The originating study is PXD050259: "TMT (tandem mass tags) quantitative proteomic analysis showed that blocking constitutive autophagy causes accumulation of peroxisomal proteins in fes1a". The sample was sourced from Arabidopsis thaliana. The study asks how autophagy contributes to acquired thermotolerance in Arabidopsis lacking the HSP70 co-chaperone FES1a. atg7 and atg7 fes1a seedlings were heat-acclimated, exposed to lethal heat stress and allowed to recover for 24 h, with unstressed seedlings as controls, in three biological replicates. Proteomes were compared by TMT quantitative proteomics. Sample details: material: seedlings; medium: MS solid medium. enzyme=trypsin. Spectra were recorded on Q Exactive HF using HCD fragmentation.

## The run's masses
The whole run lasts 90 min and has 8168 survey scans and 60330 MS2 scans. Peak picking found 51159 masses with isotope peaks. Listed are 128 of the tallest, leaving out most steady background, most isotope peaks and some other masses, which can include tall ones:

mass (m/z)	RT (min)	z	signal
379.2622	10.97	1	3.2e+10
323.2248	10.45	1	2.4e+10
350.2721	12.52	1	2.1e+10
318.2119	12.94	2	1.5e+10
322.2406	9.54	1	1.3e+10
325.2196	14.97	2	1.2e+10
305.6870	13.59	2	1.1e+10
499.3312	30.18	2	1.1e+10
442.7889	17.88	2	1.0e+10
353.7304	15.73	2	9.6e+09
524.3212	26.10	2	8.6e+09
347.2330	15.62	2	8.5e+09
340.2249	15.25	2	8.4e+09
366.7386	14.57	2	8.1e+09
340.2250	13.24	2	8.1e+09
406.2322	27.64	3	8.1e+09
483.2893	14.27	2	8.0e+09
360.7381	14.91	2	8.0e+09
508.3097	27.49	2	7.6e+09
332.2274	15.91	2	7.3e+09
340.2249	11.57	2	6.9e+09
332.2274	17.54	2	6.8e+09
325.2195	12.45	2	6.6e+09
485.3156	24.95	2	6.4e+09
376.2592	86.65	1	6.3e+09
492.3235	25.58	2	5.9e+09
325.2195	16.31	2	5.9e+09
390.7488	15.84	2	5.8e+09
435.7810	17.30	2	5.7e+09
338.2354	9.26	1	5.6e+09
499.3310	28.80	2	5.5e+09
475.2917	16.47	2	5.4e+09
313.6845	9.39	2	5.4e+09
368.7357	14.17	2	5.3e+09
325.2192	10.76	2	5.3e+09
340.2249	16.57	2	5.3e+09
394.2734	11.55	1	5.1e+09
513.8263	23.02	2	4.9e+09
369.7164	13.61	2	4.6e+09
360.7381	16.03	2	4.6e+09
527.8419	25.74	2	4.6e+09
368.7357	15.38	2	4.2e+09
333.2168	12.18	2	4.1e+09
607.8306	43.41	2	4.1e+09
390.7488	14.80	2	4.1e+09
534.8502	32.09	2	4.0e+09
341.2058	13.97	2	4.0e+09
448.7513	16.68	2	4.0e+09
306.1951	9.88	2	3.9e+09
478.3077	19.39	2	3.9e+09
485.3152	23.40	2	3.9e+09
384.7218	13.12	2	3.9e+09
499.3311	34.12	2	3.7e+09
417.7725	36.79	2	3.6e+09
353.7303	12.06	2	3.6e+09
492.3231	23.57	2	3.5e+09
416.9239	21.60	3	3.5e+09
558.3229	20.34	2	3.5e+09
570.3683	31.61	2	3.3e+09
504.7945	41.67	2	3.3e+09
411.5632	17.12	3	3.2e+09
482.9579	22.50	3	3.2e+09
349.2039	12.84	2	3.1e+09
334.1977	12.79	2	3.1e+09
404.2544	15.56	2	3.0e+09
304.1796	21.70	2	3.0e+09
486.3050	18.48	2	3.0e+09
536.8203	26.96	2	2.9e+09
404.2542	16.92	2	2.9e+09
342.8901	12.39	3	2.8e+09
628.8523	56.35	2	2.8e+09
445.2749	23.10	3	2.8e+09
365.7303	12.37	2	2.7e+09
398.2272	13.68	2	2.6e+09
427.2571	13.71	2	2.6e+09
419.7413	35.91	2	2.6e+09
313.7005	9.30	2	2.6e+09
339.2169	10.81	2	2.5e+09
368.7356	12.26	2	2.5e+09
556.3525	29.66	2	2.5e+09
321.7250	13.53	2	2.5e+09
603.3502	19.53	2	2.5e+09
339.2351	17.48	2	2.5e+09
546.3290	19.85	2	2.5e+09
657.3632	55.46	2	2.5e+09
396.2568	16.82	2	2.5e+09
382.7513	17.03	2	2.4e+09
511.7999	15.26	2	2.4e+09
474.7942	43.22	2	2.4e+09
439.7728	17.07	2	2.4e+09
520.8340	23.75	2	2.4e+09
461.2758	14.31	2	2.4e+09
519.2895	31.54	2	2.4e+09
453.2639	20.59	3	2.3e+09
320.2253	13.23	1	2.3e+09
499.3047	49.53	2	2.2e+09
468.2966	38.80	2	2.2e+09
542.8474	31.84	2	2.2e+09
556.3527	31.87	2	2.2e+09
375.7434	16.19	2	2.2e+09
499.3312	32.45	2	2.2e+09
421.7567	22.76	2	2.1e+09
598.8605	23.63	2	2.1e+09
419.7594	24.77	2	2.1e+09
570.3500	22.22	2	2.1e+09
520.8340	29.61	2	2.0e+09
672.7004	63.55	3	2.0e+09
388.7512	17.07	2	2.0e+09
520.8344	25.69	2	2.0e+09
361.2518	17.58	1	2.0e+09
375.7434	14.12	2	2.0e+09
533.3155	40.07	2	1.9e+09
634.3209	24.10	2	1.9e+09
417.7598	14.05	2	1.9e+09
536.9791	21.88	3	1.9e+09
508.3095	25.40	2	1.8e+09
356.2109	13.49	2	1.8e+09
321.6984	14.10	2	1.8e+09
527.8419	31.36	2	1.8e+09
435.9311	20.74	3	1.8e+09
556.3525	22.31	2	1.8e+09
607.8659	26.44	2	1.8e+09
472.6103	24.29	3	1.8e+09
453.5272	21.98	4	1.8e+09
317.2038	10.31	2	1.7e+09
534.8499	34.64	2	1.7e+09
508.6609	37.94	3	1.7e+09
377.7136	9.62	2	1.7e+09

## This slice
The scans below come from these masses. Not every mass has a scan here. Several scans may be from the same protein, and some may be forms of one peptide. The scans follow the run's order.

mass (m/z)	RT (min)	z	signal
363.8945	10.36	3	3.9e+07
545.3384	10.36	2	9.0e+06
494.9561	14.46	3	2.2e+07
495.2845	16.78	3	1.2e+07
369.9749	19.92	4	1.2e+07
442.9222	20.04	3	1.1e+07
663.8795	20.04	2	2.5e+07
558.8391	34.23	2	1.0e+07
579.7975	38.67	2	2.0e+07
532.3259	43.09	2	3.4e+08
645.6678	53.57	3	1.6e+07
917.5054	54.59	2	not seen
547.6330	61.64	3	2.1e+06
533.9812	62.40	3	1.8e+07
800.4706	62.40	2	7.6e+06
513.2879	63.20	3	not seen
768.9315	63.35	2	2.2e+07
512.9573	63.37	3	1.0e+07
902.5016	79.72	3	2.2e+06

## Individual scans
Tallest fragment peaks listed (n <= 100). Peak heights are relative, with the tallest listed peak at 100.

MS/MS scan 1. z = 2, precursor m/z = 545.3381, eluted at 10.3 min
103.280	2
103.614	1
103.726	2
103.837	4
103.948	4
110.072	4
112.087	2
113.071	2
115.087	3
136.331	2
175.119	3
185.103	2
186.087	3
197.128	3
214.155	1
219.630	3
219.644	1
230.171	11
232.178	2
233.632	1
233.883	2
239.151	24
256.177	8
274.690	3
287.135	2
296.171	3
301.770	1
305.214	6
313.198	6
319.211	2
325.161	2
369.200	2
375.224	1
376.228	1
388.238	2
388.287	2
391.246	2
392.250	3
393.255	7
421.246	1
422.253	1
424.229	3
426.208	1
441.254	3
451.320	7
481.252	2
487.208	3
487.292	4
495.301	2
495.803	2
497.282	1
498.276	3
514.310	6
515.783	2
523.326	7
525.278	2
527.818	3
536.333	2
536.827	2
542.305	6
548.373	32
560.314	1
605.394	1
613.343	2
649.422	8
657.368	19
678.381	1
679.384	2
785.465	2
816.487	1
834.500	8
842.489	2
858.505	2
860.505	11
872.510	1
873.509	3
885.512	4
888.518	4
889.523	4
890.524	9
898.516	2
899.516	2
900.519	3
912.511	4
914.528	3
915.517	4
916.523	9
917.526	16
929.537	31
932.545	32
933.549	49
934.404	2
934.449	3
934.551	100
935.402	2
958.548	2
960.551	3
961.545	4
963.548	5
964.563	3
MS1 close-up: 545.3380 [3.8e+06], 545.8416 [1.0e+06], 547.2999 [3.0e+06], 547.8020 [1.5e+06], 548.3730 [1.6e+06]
Explained peaks: 451.320 = y1+ +K(+304.21), 548.373 = y2+ +P, 649.422 = y3+ +T, 834.500 = y5+ +GQ, 495.803 = y6++ +R, 256.177 = b2+ +VR, 313.198 = b3+ +G, 441.254 = b4+ +Q, 542.305 = b5+ +T, 816.487 = y5-H2O+, 487.292 = y6-NH3++, 239.151 = b2-NH3+, 296.171 = b3-NH3+, 424.229 = b4-NH3+, 525.278 = b5-NH3+, 514.310 = a5+, 536.333 = precursor-H2O++, 536.827 = precursor-NH3++, 287.135 = internal-GQT, 112.087 = Imm-R-NH3, 305.214 = intact tag
Hits: {"VRGQTPK(+304.21)": "99%"}

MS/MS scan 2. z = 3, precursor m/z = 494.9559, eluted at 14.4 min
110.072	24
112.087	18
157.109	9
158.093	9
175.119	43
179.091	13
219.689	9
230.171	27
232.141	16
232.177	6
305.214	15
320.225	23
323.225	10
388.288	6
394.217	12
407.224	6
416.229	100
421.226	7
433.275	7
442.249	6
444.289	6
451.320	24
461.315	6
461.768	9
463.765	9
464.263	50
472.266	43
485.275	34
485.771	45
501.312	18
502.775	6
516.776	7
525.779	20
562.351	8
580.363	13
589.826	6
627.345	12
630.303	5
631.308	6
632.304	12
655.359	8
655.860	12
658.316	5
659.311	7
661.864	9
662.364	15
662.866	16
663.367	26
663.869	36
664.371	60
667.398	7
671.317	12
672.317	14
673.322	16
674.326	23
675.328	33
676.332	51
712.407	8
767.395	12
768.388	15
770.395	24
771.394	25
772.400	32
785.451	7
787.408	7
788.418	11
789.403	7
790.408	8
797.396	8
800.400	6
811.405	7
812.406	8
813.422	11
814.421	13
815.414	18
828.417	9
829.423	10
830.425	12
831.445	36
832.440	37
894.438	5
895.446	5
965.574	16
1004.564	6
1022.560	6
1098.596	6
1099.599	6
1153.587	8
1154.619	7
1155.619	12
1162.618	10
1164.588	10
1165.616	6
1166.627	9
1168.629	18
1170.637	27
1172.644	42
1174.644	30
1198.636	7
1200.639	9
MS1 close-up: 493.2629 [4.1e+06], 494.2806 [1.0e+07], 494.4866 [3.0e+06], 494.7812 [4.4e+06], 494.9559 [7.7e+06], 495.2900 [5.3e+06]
Explained peaks: 451.320 = y1+ +K(+304.21), 580.363 = y2+ +E, 667.398 = y3+ +S, 1022.560 = y7+, 461.315 = b1+ +(+304.21)-R, 516.776 = b7++, 562.351 = y2-H2O+, 502.775 = y7-H2O++, 501.312 = b2-NH3+, 712.407 = b4-NH3+, 112.087 = Imm-R-NH3, 305.214 = intact tag
Hits: {"(+304.21)-RGPNSSEK(+304.21)": "90%"}

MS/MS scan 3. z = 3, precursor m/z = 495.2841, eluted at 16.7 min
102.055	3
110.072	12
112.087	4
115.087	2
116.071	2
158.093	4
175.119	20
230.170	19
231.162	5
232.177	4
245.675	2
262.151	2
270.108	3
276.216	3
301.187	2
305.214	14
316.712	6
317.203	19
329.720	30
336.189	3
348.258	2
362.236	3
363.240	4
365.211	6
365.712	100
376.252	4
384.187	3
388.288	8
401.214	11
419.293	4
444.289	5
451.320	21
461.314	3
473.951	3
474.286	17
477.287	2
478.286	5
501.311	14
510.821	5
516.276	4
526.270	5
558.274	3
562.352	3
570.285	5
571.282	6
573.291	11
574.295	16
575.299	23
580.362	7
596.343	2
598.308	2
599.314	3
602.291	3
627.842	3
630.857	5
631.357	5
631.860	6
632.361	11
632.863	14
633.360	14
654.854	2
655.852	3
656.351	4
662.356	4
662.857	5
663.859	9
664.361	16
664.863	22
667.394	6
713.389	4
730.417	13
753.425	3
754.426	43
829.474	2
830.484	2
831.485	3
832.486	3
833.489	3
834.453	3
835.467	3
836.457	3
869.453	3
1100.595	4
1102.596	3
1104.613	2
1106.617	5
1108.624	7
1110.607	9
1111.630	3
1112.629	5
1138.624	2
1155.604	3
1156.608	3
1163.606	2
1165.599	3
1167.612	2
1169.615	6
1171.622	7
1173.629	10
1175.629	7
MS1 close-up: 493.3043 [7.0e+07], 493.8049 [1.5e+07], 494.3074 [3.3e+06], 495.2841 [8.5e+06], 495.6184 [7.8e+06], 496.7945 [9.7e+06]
Compared with scan 2, the neutral mass is about 0.98 Da heavier. The peaks in common include scan 2's b1+, y1+, y2+ and y3+.
Explained peaks: 451.320 = y1+ +K(+304.21), 580.362 = y2+ +E, 667.394 = y3+ +S, 754.426 = y4+ +S, 869.453 = y5+ +N(+0.98), 461.314 = b1+ +(+304.21)-R, 231.162 = b1++, 730.417 = b4+ +GPN(+0.98), 365.712 = b4++, 562.352 = y2-H2O+, 501.311 = b2-NH3+, 713.389 = b4-NH3+, 270.108 = internal-GPN(+0.98), 102.055 = Imm-E, 112.087 = Imm-R-NH3, 305.214 = intact tag
Hits: {"(+304.21)-RGPN(+0.98)SSEK(+304.21)": "99%"}

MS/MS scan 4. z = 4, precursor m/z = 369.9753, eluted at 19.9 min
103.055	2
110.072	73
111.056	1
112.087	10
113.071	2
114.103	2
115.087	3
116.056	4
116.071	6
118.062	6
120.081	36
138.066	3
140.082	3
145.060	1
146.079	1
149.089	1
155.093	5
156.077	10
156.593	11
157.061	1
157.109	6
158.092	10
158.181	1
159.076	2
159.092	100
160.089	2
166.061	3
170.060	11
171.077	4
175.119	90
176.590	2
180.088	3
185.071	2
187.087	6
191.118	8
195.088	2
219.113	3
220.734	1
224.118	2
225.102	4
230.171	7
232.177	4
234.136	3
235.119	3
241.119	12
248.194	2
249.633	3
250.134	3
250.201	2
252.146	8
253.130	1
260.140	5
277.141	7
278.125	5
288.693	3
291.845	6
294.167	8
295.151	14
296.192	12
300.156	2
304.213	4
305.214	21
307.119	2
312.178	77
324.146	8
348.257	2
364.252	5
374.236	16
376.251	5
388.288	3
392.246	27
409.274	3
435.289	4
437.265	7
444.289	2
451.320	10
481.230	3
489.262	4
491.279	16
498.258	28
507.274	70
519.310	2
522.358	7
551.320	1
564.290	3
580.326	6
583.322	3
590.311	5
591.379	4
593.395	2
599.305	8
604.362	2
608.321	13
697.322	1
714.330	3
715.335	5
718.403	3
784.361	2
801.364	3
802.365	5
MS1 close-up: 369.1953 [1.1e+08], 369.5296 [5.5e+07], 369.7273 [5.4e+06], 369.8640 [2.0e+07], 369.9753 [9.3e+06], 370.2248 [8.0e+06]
Explained peaks: 175.119 = y1+ +R, 304.213 = y2++ +K(+304.21), 437.265 = y4++ +HE, 291.845 = y4+++, 551.320 = y6++ +DL, 376.251 = b1+ +(+304.21)-A, 491.279 = b2+ +D, 604.362 = b3+ +L, 157.109 = y1-H2O+, 158.092 = y1-NH3+, 348.257 = a1+, 110.072 = Imm-H, 112.087 = Imm-R-NH3, 305.214 = intact tag
Hits: {"(+304.21)-ADLHEK(+304.21)R": "95%"}

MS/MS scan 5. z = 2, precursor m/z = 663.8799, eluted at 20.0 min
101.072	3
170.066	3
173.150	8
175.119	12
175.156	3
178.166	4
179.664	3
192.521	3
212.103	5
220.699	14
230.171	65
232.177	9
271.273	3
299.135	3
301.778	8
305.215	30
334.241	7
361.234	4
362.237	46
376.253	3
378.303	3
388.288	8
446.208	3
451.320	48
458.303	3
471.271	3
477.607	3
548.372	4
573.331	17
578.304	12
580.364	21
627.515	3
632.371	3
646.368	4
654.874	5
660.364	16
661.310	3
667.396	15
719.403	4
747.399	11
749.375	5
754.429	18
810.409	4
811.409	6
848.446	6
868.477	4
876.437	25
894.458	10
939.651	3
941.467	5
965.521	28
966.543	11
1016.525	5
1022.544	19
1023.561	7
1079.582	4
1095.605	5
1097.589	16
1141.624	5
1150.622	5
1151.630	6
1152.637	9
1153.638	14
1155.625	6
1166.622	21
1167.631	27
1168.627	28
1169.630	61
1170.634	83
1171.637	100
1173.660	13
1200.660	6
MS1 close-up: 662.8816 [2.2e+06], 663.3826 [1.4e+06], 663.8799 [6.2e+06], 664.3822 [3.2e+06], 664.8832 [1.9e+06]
Relative to scan 2, the neutral mass is about 156.10 Da lighter. Recurring here: that scan's y1+, y2+ and y3+.
Explained peaks: 451.320 = y1+ +K(+304.21), 580.364 = y2+ +E, 667.396 = y3+ +S, 754.429 = y4+ +S, 868.477 = y5+ +N, 965.521 = y6+ +P, 362.237 = b1+ +(+304.21)-G, 573.331 = b3+ +PN, 660.364 = b4+ +S, 747.399 = b5+ +S, 876.437 = b6+ +E, 334.241 = a1+, 632.371 = a4+, 719.403 = a5+, 848.446 = a6+, 654.874 = precursor-H2O++, 299.135 = internal-PNS, 305.215 = intact tag
Hits: {"(+304.21)-GPNSSEK(+304.21)": "99%"}

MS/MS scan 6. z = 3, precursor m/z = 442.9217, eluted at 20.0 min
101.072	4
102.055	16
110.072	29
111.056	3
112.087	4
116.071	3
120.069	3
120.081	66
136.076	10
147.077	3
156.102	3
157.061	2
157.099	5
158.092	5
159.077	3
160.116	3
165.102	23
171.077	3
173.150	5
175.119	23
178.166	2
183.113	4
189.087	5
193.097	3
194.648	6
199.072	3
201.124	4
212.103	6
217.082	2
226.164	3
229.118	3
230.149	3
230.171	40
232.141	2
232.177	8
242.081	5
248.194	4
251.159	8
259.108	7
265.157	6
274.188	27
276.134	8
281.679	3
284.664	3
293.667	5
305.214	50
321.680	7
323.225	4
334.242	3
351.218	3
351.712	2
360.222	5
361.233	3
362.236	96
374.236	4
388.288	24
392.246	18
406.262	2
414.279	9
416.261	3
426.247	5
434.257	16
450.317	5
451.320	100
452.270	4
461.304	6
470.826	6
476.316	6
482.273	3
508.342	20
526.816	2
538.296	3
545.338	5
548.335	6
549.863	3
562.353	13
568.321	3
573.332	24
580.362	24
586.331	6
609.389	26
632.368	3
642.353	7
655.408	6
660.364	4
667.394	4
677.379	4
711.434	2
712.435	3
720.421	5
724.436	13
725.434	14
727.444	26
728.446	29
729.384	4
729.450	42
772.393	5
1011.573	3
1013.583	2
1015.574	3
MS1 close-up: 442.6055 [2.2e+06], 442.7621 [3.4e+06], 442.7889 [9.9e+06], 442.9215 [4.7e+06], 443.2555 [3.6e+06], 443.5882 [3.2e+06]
The same neutral mass as scan 5, in a different charge state and at about the same time. Recurring here: that scan's b1+, b3+, b4+, y1+, y2+ and y3+.
Explained peaks: 451.320 = y1+ +K(+304.21), 226.164 = y1++, 580.362 = y2+ +E, 667.394 = y3+ +S, 362.236 = b1+ +(+304.21)-G, 573.332 = b3+ +PN, 660.364 = b4+ +S, 562.353 = y2-H2O+, 281.679 = y2-H2O++, 642.353 = b4-H2O+, 729.384 = b5-H2O+, 334.242 = a1+, 545.338 = a3+, 632.368 = a4+, 102.055 = Imm-E, 305.214 = intact tag
Hits: {"(+304.21)-GPNSSEK(+304.21)": "95%"}

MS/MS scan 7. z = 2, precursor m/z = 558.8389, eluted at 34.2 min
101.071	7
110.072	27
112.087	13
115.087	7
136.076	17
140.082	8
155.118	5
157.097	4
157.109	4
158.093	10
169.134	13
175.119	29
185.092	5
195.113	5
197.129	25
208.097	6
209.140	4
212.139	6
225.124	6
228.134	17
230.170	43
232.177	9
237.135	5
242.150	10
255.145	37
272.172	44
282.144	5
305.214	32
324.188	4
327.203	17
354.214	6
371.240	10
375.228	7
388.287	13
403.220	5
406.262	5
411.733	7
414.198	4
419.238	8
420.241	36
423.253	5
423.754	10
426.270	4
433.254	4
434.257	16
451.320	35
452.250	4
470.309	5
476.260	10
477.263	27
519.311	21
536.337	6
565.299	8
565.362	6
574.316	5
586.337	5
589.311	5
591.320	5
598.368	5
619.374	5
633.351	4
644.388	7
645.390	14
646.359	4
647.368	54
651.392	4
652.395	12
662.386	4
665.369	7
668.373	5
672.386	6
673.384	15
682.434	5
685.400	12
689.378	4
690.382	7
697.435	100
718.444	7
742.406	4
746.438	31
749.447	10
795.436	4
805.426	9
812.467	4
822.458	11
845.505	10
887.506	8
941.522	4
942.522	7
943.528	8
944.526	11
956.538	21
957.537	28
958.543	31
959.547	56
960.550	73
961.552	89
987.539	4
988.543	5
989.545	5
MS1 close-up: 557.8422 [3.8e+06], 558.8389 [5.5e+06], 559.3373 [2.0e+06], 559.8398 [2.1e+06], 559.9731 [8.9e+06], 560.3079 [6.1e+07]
Explained peaks: 175.119 = y1+ +R, 272.172 = y2+ +P, 371.240 = y3+ +V, 470.309 = y4+ +V, 598.368 = y5+ +Q, 697.435 = y6+ +V, 420.241 = b1+ +(+304.21)-D, 519.311 = b2+ +V, 647.368 = b3+ +Q, 746.438 = b4+ +V, 845.505 = b5+ +V, 157.109 = y1-H2O+, 158.093 = y1-NH3+, 255.145 = y2-NH3+, 354.214 = y3-NH3+, 619.374 = a3+, 718.444 = a4+, 327.203 = internal-VQV, 426.270 = internal-VQVV, 101.071 = Imm-Q, 112.087 = Imm-R-NH3, 305.214 = intact tag
Hits: {"(+304.21)-DVQVVPR": "99%"}

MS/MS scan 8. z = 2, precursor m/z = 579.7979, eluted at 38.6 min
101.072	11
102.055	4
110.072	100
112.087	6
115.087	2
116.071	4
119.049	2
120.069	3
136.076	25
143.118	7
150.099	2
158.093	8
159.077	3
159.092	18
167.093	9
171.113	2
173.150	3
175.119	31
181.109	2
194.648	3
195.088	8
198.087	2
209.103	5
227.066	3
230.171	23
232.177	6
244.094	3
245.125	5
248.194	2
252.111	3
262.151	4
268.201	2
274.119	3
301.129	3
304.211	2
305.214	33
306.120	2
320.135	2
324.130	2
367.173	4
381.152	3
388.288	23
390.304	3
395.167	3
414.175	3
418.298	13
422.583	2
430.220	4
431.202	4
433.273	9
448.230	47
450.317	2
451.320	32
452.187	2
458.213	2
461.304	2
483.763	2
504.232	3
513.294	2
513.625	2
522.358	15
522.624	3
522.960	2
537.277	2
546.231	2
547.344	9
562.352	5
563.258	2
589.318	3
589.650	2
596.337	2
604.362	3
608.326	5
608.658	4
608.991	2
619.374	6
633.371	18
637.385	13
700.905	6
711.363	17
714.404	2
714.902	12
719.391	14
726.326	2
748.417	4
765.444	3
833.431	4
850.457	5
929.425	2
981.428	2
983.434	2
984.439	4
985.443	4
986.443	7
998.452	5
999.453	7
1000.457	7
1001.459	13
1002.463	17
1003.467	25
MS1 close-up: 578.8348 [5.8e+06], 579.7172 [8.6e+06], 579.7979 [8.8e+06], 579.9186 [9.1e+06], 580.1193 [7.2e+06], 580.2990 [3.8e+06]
Explained peaks: 175.119 = y1+ +R, 448.230 = y3+ +LC(+57.02), 563.258 = y4+ +D, 726.326 = y5+ +Y, 433.273 = b2+ +(+304.21)-GA, 596.337 = b3+ +Y, 711.363 = b4+ +D, 158.093 = y1-NH3+, 430.220 = y3-H2O+, 546.231 = y4-NH3+, 112.087 = Imm-R-NH3, 136.076 = Imm-Y, 305.214 = intact tag
Hits: {"(+304.21)-GAYDLC(+57.02)R": "25%"}

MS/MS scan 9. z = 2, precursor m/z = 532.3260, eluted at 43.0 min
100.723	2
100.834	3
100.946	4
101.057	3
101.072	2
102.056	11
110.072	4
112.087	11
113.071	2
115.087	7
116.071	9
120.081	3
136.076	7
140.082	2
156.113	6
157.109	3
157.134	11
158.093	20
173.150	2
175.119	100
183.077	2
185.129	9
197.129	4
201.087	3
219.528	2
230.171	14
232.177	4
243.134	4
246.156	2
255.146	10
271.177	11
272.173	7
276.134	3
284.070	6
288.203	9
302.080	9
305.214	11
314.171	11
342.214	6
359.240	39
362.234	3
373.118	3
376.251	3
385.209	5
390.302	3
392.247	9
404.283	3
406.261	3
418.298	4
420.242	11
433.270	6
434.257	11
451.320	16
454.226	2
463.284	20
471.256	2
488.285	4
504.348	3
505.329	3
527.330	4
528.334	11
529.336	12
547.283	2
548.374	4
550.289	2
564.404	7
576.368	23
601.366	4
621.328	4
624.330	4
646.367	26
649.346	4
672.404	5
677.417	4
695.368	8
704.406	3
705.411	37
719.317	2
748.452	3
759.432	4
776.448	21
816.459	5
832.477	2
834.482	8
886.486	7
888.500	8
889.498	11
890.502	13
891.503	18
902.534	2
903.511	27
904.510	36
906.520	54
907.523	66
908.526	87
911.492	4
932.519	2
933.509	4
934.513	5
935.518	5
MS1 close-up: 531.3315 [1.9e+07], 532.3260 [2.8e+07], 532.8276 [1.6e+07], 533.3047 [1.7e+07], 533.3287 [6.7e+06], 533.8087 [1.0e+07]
Explained peaks: 175.119 = y1+ +R, 288.203 = y2+ +L, 359.240 = y3+ +A, 488.285 = y4+ +E, 601.366 = y5+ +L, 672.404 = y6+ +A, 392.247 = b1+ +(+304.21)-S, 463.284 = b2+ +A, 576.368 = b3+ +L, 705.411 = b4+ +E, 776.448 = b5+ +A, 157.109 = y1-H2O+, 158.093 = y1-NH3+, 271.177 = y2-NH3+, 342.214 = y3-NH3+, 471.256 = y4-NH3+, 548.374 = a3+, 677.417 = a4+, 748.452 = a5+, 314.171 = internal-ALE, 385.209 = internal-ALEA, 102.056 = Imm-E, 112.087 = Imm-R-NH3, 305.214 = intact tag
Hits: {"(+304.21)-SALEALR": "50%", "(+304.21)-SALEAIR": "50%"}
Mass alone cannot separate the I and L versions.

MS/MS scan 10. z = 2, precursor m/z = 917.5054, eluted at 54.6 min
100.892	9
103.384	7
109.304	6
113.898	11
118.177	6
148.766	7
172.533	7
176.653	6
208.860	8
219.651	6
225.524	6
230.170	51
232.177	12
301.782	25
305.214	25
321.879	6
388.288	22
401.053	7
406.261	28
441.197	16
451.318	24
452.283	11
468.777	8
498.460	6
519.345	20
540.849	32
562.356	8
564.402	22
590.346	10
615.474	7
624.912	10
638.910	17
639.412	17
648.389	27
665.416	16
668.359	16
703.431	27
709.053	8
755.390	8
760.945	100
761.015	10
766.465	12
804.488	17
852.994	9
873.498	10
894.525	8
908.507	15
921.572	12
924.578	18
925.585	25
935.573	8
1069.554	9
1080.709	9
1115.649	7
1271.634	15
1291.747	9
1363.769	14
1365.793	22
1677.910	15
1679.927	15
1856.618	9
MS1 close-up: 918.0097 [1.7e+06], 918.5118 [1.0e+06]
Explained peaks: none
Hits: unassigned
Seems to contain ions of: (+304.21)-FTDSSVQSDIK(+304.21)/2 at m/z 918.01, with 451.318 = y1+, 564.402 = y2+, 668.359 = b3+, 755.390 = b4+, 766.465 = y4+, 894.525 = y5+, 1069.554 = b7+

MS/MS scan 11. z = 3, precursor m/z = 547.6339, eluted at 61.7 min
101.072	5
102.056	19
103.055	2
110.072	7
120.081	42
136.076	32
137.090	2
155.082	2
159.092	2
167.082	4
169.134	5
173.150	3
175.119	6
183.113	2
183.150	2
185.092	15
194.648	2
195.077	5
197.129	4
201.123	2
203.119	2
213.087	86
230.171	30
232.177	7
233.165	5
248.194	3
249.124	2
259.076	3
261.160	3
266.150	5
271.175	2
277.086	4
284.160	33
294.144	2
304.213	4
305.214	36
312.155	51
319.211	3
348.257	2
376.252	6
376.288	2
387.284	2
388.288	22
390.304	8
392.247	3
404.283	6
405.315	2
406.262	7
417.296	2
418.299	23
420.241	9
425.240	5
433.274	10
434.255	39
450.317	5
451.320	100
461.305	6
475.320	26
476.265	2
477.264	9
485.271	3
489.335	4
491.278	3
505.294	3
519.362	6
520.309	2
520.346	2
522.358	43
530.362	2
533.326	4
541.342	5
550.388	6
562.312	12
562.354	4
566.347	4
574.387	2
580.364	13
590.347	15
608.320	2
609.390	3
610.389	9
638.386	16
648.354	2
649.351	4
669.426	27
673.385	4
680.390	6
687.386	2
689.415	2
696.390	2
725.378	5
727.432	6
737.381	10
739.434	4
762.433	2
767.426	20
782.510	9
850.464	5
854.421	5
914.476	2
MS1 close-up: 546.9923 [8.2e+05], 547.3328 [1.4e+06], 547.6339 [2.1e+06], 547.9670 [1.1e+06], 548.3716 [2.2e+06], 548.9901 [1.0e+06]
Explained peaks: 451.320 = y1+ +K(+304.21), 580.364 = y2+ +E, 727.432 = y3+ +F, 418.299 = b1+ +(+304.21)-I, 475.320 = b2+ +G, 638.386 = b3+ +Y, 767.426 = b4+ +E, 562.354 = y2-H2O+, 850.464 = b5-CH4SO+, 390.304 = a1+, 610.389 = a3+, 739.434 = a4+, 102.056 = Imm-E, 120.081 = Imm-F, 136.076 = Imm-Y, 305.214 = intact tag
Hits: {"(+304.21)-IGYEM(+15.99)FEK(+304.21)": "99%"}

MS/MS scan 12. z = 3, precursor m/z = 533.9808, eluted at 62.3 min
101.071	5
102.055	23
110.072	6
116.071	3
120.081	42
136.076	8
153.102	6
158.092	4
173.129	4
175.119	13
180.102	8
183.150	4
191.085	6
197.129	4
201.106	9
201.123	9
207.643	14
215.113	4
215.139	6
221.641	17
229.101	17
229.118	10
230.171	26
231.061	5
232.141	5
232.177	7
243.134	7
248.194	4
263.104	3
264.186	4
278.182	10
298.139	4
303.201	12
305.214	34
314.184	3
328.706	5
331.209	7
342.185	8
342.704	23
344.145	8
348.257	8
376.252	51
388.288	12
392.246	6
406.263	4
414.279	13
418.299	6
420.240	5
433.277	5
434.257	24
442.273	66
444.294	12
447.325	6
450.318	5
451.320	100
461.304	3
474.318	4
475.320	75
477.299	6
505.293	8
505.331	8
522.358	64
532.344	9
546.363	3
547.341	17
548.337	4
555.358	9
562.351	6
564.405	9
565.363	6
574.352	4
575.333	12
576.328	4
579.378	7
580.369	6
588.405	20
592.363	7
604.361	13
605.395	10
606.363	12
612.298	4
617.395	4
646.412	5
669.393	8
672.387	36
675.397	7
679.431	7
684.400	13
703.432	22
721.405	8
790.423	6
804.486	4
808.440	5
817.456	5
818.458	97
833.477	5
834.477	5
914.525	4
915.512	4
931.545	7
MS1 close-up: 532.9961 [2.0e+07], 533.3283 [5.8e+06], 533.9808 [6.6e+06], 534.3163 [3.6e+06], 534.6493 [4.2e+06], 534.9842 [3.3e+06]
Explained peaks: 451.320 = y1+ +K(+304.21), 522.358 = y2+ +A, 669.393 = y3+ +M(+15.99), 376.252 = b1+ +(+304.21)-A, 475.320 = b2+ +V, 588.405 = b3+ +I, 703.432 = b4+ +D, 818.458 = b5+ +D, 931.545 = b6+ +L, 505.331 = y2-NH3+, 605.395 = y3-CH4SO+, 348.257 = a1+, 447.325 = a2+, 344.145 = internal-IDD, 305.214 = intact tag
Hits: {"(+304.21)-AVIDDLM(+15.99)AK(+304.21)": "99%"}
Looks chimeric with: (+304.21)-HLELEPMIVGR/3 at m/z 533.31, with 175.119 = y1+, 232.141 = y2+, 331.209 = y3+, 444.294 = y4+, 555.358 = b2+, 575.333 = y5+, 672.387 = y6+, 684.400 = b3+

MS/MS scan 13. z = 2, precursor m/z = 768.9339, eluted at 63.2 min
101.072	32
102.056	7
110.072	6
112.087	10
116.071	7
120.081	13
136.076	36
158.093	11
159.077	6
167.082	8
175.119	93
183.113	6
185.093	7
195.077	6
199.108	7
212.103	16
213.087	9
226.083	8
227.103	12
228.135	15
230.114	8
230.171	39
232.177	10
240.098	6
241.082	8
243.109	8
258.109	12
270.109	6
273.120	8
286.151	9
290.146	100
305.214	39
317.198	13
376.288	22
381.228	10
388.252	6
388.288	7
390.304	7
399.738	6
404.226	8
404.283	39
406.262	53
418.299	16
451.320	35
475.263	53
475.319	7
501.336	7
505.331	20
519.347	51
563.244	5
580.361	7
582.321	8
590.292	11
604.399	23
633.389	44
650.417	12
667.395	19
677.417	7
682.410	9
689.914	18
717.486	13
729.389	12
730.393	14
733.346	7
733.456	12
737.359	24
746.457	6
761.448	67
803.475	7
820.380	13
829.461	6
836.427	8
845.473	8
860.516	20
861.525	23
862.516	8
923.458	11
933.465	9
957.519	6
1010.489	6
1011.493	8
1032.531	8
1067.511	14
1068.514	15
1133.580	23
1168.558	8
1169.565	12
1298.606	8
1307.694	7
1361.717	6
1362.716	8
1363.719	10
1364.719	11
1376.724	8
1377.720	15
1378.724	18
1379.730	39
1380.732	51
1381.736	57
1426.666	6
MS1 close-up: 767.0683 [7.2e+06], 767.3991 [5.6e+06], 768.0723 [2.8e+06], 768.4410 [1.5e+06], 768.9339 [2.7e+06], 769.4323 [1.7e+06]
Explained peaks: 175.119 = y1+ +R, 290.146 = y2+ +D, 563.244 = y5+ +TGD, 733.346 = y7+ +GL, 820.380 = y8+ +S, 933.465 = y9+ +I, 1032.531 = y10+ +V, 1133.580 = y11+ +T, 404.283 = b1+ +(+304.21)-V, 505.331 = b2+ +T, 604.399 = b3+ +V, 717.486 = b4+ +I, 158.093 = y1-NH3+, 273.120 = y2-NH3+, 376.288 = a1+, 112.087 = Imm-R-NH3, 305.214 = intact tag
Hits: {"(+304.21)-VTVISGLTGDDR": "99%"}

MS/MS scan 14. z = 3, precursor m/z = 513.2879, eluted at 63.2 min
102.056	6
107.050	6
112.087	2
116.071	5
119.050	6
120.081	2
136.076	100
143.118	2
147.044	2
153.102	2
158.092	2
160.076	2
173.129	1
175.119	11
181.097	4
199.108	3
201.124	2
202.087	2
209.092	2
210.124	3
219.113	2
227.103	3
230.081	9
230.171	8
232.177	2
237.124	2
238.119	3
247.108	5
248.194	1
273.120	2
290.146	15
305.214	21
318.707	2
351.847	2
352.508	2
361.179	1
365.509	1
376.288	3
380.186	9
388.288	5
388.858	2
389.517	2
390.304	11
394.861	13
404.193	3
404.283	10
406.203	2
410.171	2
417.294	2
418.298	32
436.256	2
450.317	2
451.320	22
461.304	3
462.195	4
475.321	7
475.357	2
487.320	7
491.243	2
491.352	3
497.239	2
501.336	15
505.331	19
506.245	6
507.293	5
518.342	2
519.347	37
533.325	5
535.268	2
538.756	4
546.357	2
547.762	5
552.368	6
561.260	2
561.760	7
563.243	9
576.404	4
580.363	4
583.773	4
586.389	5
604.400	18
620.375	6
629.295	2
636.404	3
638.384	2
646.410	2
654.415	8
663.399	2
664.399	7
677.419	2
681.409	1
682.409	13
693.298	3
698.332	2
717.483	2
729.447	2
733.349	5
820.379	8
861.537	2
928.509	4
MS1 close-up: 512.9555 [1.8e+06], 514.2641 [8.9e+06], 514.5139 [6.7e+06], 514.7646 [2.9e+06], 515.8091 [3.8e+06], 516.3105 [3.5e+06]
Explained peaks: 175.119 = y1+ +R, 290.146 = y2+ +D, 462.195 = y4+ +GD, 563.243 = y5+ +T, 733.349 = y7+ +GL, 820.379 = y8+ +S, 404.283 = b1+ +(+304.21)-V, 505.331 = b2+ +T, 604.400 = b3+ +V, 717.483 = b4+ +I, 861.537 = b6+ +SG, 158.092 = y1-NH3+, 273.120 = y2-NH3+, 487.320 = b2-H2O+, 586.389 = b3-H2O+, 376.288 = a1+, 576.404 = a3+, 112.087 = Imm-R-NH3, 305.214 = intact tag
Hits: {"(+304.21)-VTVISGLTGDDR with an M+1 precursor": "99%"}

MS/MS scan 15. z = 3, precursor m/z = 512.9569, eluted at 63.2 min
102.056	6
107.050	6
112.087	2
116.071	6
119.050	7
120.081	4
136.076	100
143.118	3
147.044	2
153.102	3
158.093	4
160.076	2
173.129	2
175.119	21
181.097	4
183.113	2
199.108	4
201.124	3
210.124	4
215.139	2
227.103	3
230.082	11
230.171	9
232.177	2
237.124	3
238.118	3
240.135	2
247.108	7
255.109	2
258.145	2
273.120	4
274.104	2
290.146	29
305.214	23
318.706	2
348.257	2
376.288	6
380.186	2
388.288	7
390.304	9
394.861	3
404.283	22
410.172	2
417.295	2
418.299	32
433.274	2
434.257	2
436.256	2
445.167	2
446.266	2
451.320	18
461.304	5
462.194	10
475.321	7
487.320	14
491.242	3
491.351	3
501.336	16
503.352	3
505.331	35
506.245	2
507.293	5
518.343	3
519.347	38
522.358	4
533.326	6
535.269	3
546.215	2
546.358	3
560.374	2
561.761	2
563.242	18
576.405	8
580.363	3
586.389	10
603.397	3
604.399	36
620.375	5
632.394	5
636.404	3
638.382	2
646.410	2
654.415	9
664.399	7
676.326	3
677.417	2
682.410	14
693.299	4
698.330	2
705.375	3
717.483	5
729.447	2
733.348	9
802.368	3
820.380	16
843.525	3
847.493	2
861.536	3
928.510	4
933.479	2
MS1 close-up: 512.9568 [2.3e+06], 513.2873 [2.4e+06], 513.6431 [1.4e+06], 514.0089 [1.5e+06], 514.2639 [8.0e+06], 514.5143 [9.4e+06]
The same neutral mass as scan 13, at another charge and at about the same time. The peaks in common include that scan's b2+, b3+, b4+, y1+, y2+, y5+, y7+ and y8+.
Explained peaks: 175.119 = y1+ +R, 290.146 = y2+ +D, 462.194 = y4+ +GD, 563.242 = y5+ +T, 676.326 = y6+ +L, 733.348 = y7+ +G, 820.380 = y8+ +S, 404.283 = b1+ +(+304.21)-V, 505.331 = b2+ +T, 604.399 = b3+ +V, 717.483 = b4+ +I, 861.536 = b6+ +SG, 158.093 = y1-NH3+, 273.120 = y2-NH3+, 445.167 = y4-NH3+, 546.215 = y5-NH3+, 802.368 = y8-H2O+, 487.320 = b2-H2O+, 586.389 = b3-H2O+, 843.525 = b6-H2O+, 376.288 = a1+, 576.405 = a3+, 240.135 = internal-ISG-H2O, 258.145 = internal-ISG, 274.104 = internal-TGD, 112.087 = Imm-R-NH3, 305.214 = intact tag
Hits: {"(+304.21)-VTVISGLTGDDR": "99%"}

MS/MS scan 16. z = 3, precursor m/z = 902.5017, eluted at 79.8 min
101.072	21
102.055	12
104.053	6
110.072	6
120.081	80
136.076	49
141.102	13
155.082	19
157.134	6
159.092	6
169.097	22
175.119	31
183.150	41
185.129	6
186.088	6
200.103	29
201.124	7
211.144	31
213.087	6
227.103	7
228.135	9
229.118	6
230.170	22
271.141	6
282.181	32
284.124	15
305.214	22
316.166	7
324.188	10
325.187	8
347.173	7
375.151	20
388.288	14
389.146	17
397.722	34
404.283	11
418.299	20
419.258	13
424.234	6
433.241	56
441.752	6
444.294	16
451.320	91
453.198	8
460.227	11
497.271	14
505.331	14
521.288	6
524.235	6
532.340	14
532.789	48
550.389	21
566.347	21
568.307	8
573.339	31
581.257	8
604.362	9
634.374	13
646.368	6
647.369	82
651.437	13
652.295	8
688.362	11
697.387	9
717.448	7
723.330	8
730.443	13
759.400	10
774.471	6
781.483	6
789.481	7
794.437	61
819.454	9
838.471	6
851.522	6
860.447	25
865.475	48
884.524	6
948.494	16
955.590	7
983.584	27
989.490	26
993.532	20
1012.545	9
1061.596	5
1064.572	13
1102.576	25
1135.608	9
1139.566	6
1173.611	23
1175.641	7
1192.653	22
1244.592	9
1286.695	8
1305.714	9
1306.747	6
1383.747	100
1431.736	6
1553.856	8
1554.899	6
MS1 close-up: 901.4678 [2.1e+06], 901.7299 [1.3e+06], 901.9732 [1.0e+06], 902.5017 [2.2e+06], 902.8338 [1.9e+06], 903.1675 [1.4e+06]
Explained peaks: none
Hits: none found

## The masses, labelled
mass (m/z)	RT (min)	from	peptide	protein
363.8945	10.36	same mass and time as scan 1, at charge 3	VRGQTPK(+304.21)	RPS30A
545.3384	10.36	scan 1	VRGQTPK(+304.21)	RPS30A
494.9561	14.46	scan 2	(+304.21)-RGPNSSEK(+304.21)	RPS30A
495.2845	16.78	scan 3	(+304.21)-RGPN(+0.98)SSEK(+304.21)	RPS30A
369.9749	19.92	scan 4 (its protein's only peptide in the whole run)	(+304.21)-ADLHEK(+304.21)R	RABF1 (rests on one peptide)
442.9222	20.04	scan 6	(+304.21)-GPNSSEK(+304.21)	RPS30A
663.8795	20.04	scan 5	(+304.21)-GPNSSEK(+304.21)	RPS30A
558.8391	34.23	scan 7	(+304.21)-DVQVVPR	F14L17.11
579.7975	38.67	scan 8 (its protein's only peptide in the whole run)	(+304.21)-GAYDLC(+57.02)R (only a guess)	MCA1, if the peptide is right (rests on one peptide)
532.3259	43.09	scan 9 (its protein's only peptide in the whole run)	(+304.21)-SALEALR (I or L uncertain)	ESD4 (or a close relative) (rests on one peptide)
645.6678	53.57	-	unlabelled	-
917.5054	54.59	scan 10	unlabelled	-
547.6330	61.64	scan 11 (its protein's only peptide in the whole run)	(+304.21)-IGYEM(+15.99)FEK(+304.21)	OEP21A (rests on one peptide)
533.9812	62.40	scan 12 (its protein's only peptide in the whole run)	(+304.21)-AVIDDLM(+15.99)AK(+304.21)	PAE11 (rests on one peptide)
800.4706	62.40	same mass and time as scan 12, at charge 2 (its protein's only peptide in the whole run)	(+304.21)-AVIDDLM(+15.99)AK(+304.21)	PAE11 (rests on one peptide)
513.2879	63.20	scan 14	(+304.21)-VTVISGLTGDDR with an M+1 precursor	F14L17.11
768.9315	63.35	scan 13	(+304.21)-VTVISGLTGDDR	F14L17.11
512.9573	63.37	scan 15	(+304.21)-VTVISGLTGDDR	F14L17.11
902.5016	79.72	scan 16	unlabelled	-

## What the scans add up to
- Scans 1, 2, 3, 5 and 6: 3 peptides of Small ribosomal subunit protein eS30z/eS30y/eS30x (RPS30A, P49689). These scans cover residues 14-20 and 55-62 of its 62 residues.
- Scans 7, 13, 14 and 15: 2 peptides of F14L17.11 protein (F14L17.11, Q9M9S8). These scans cover residues 353-364 and 374-380 of its 431 residues.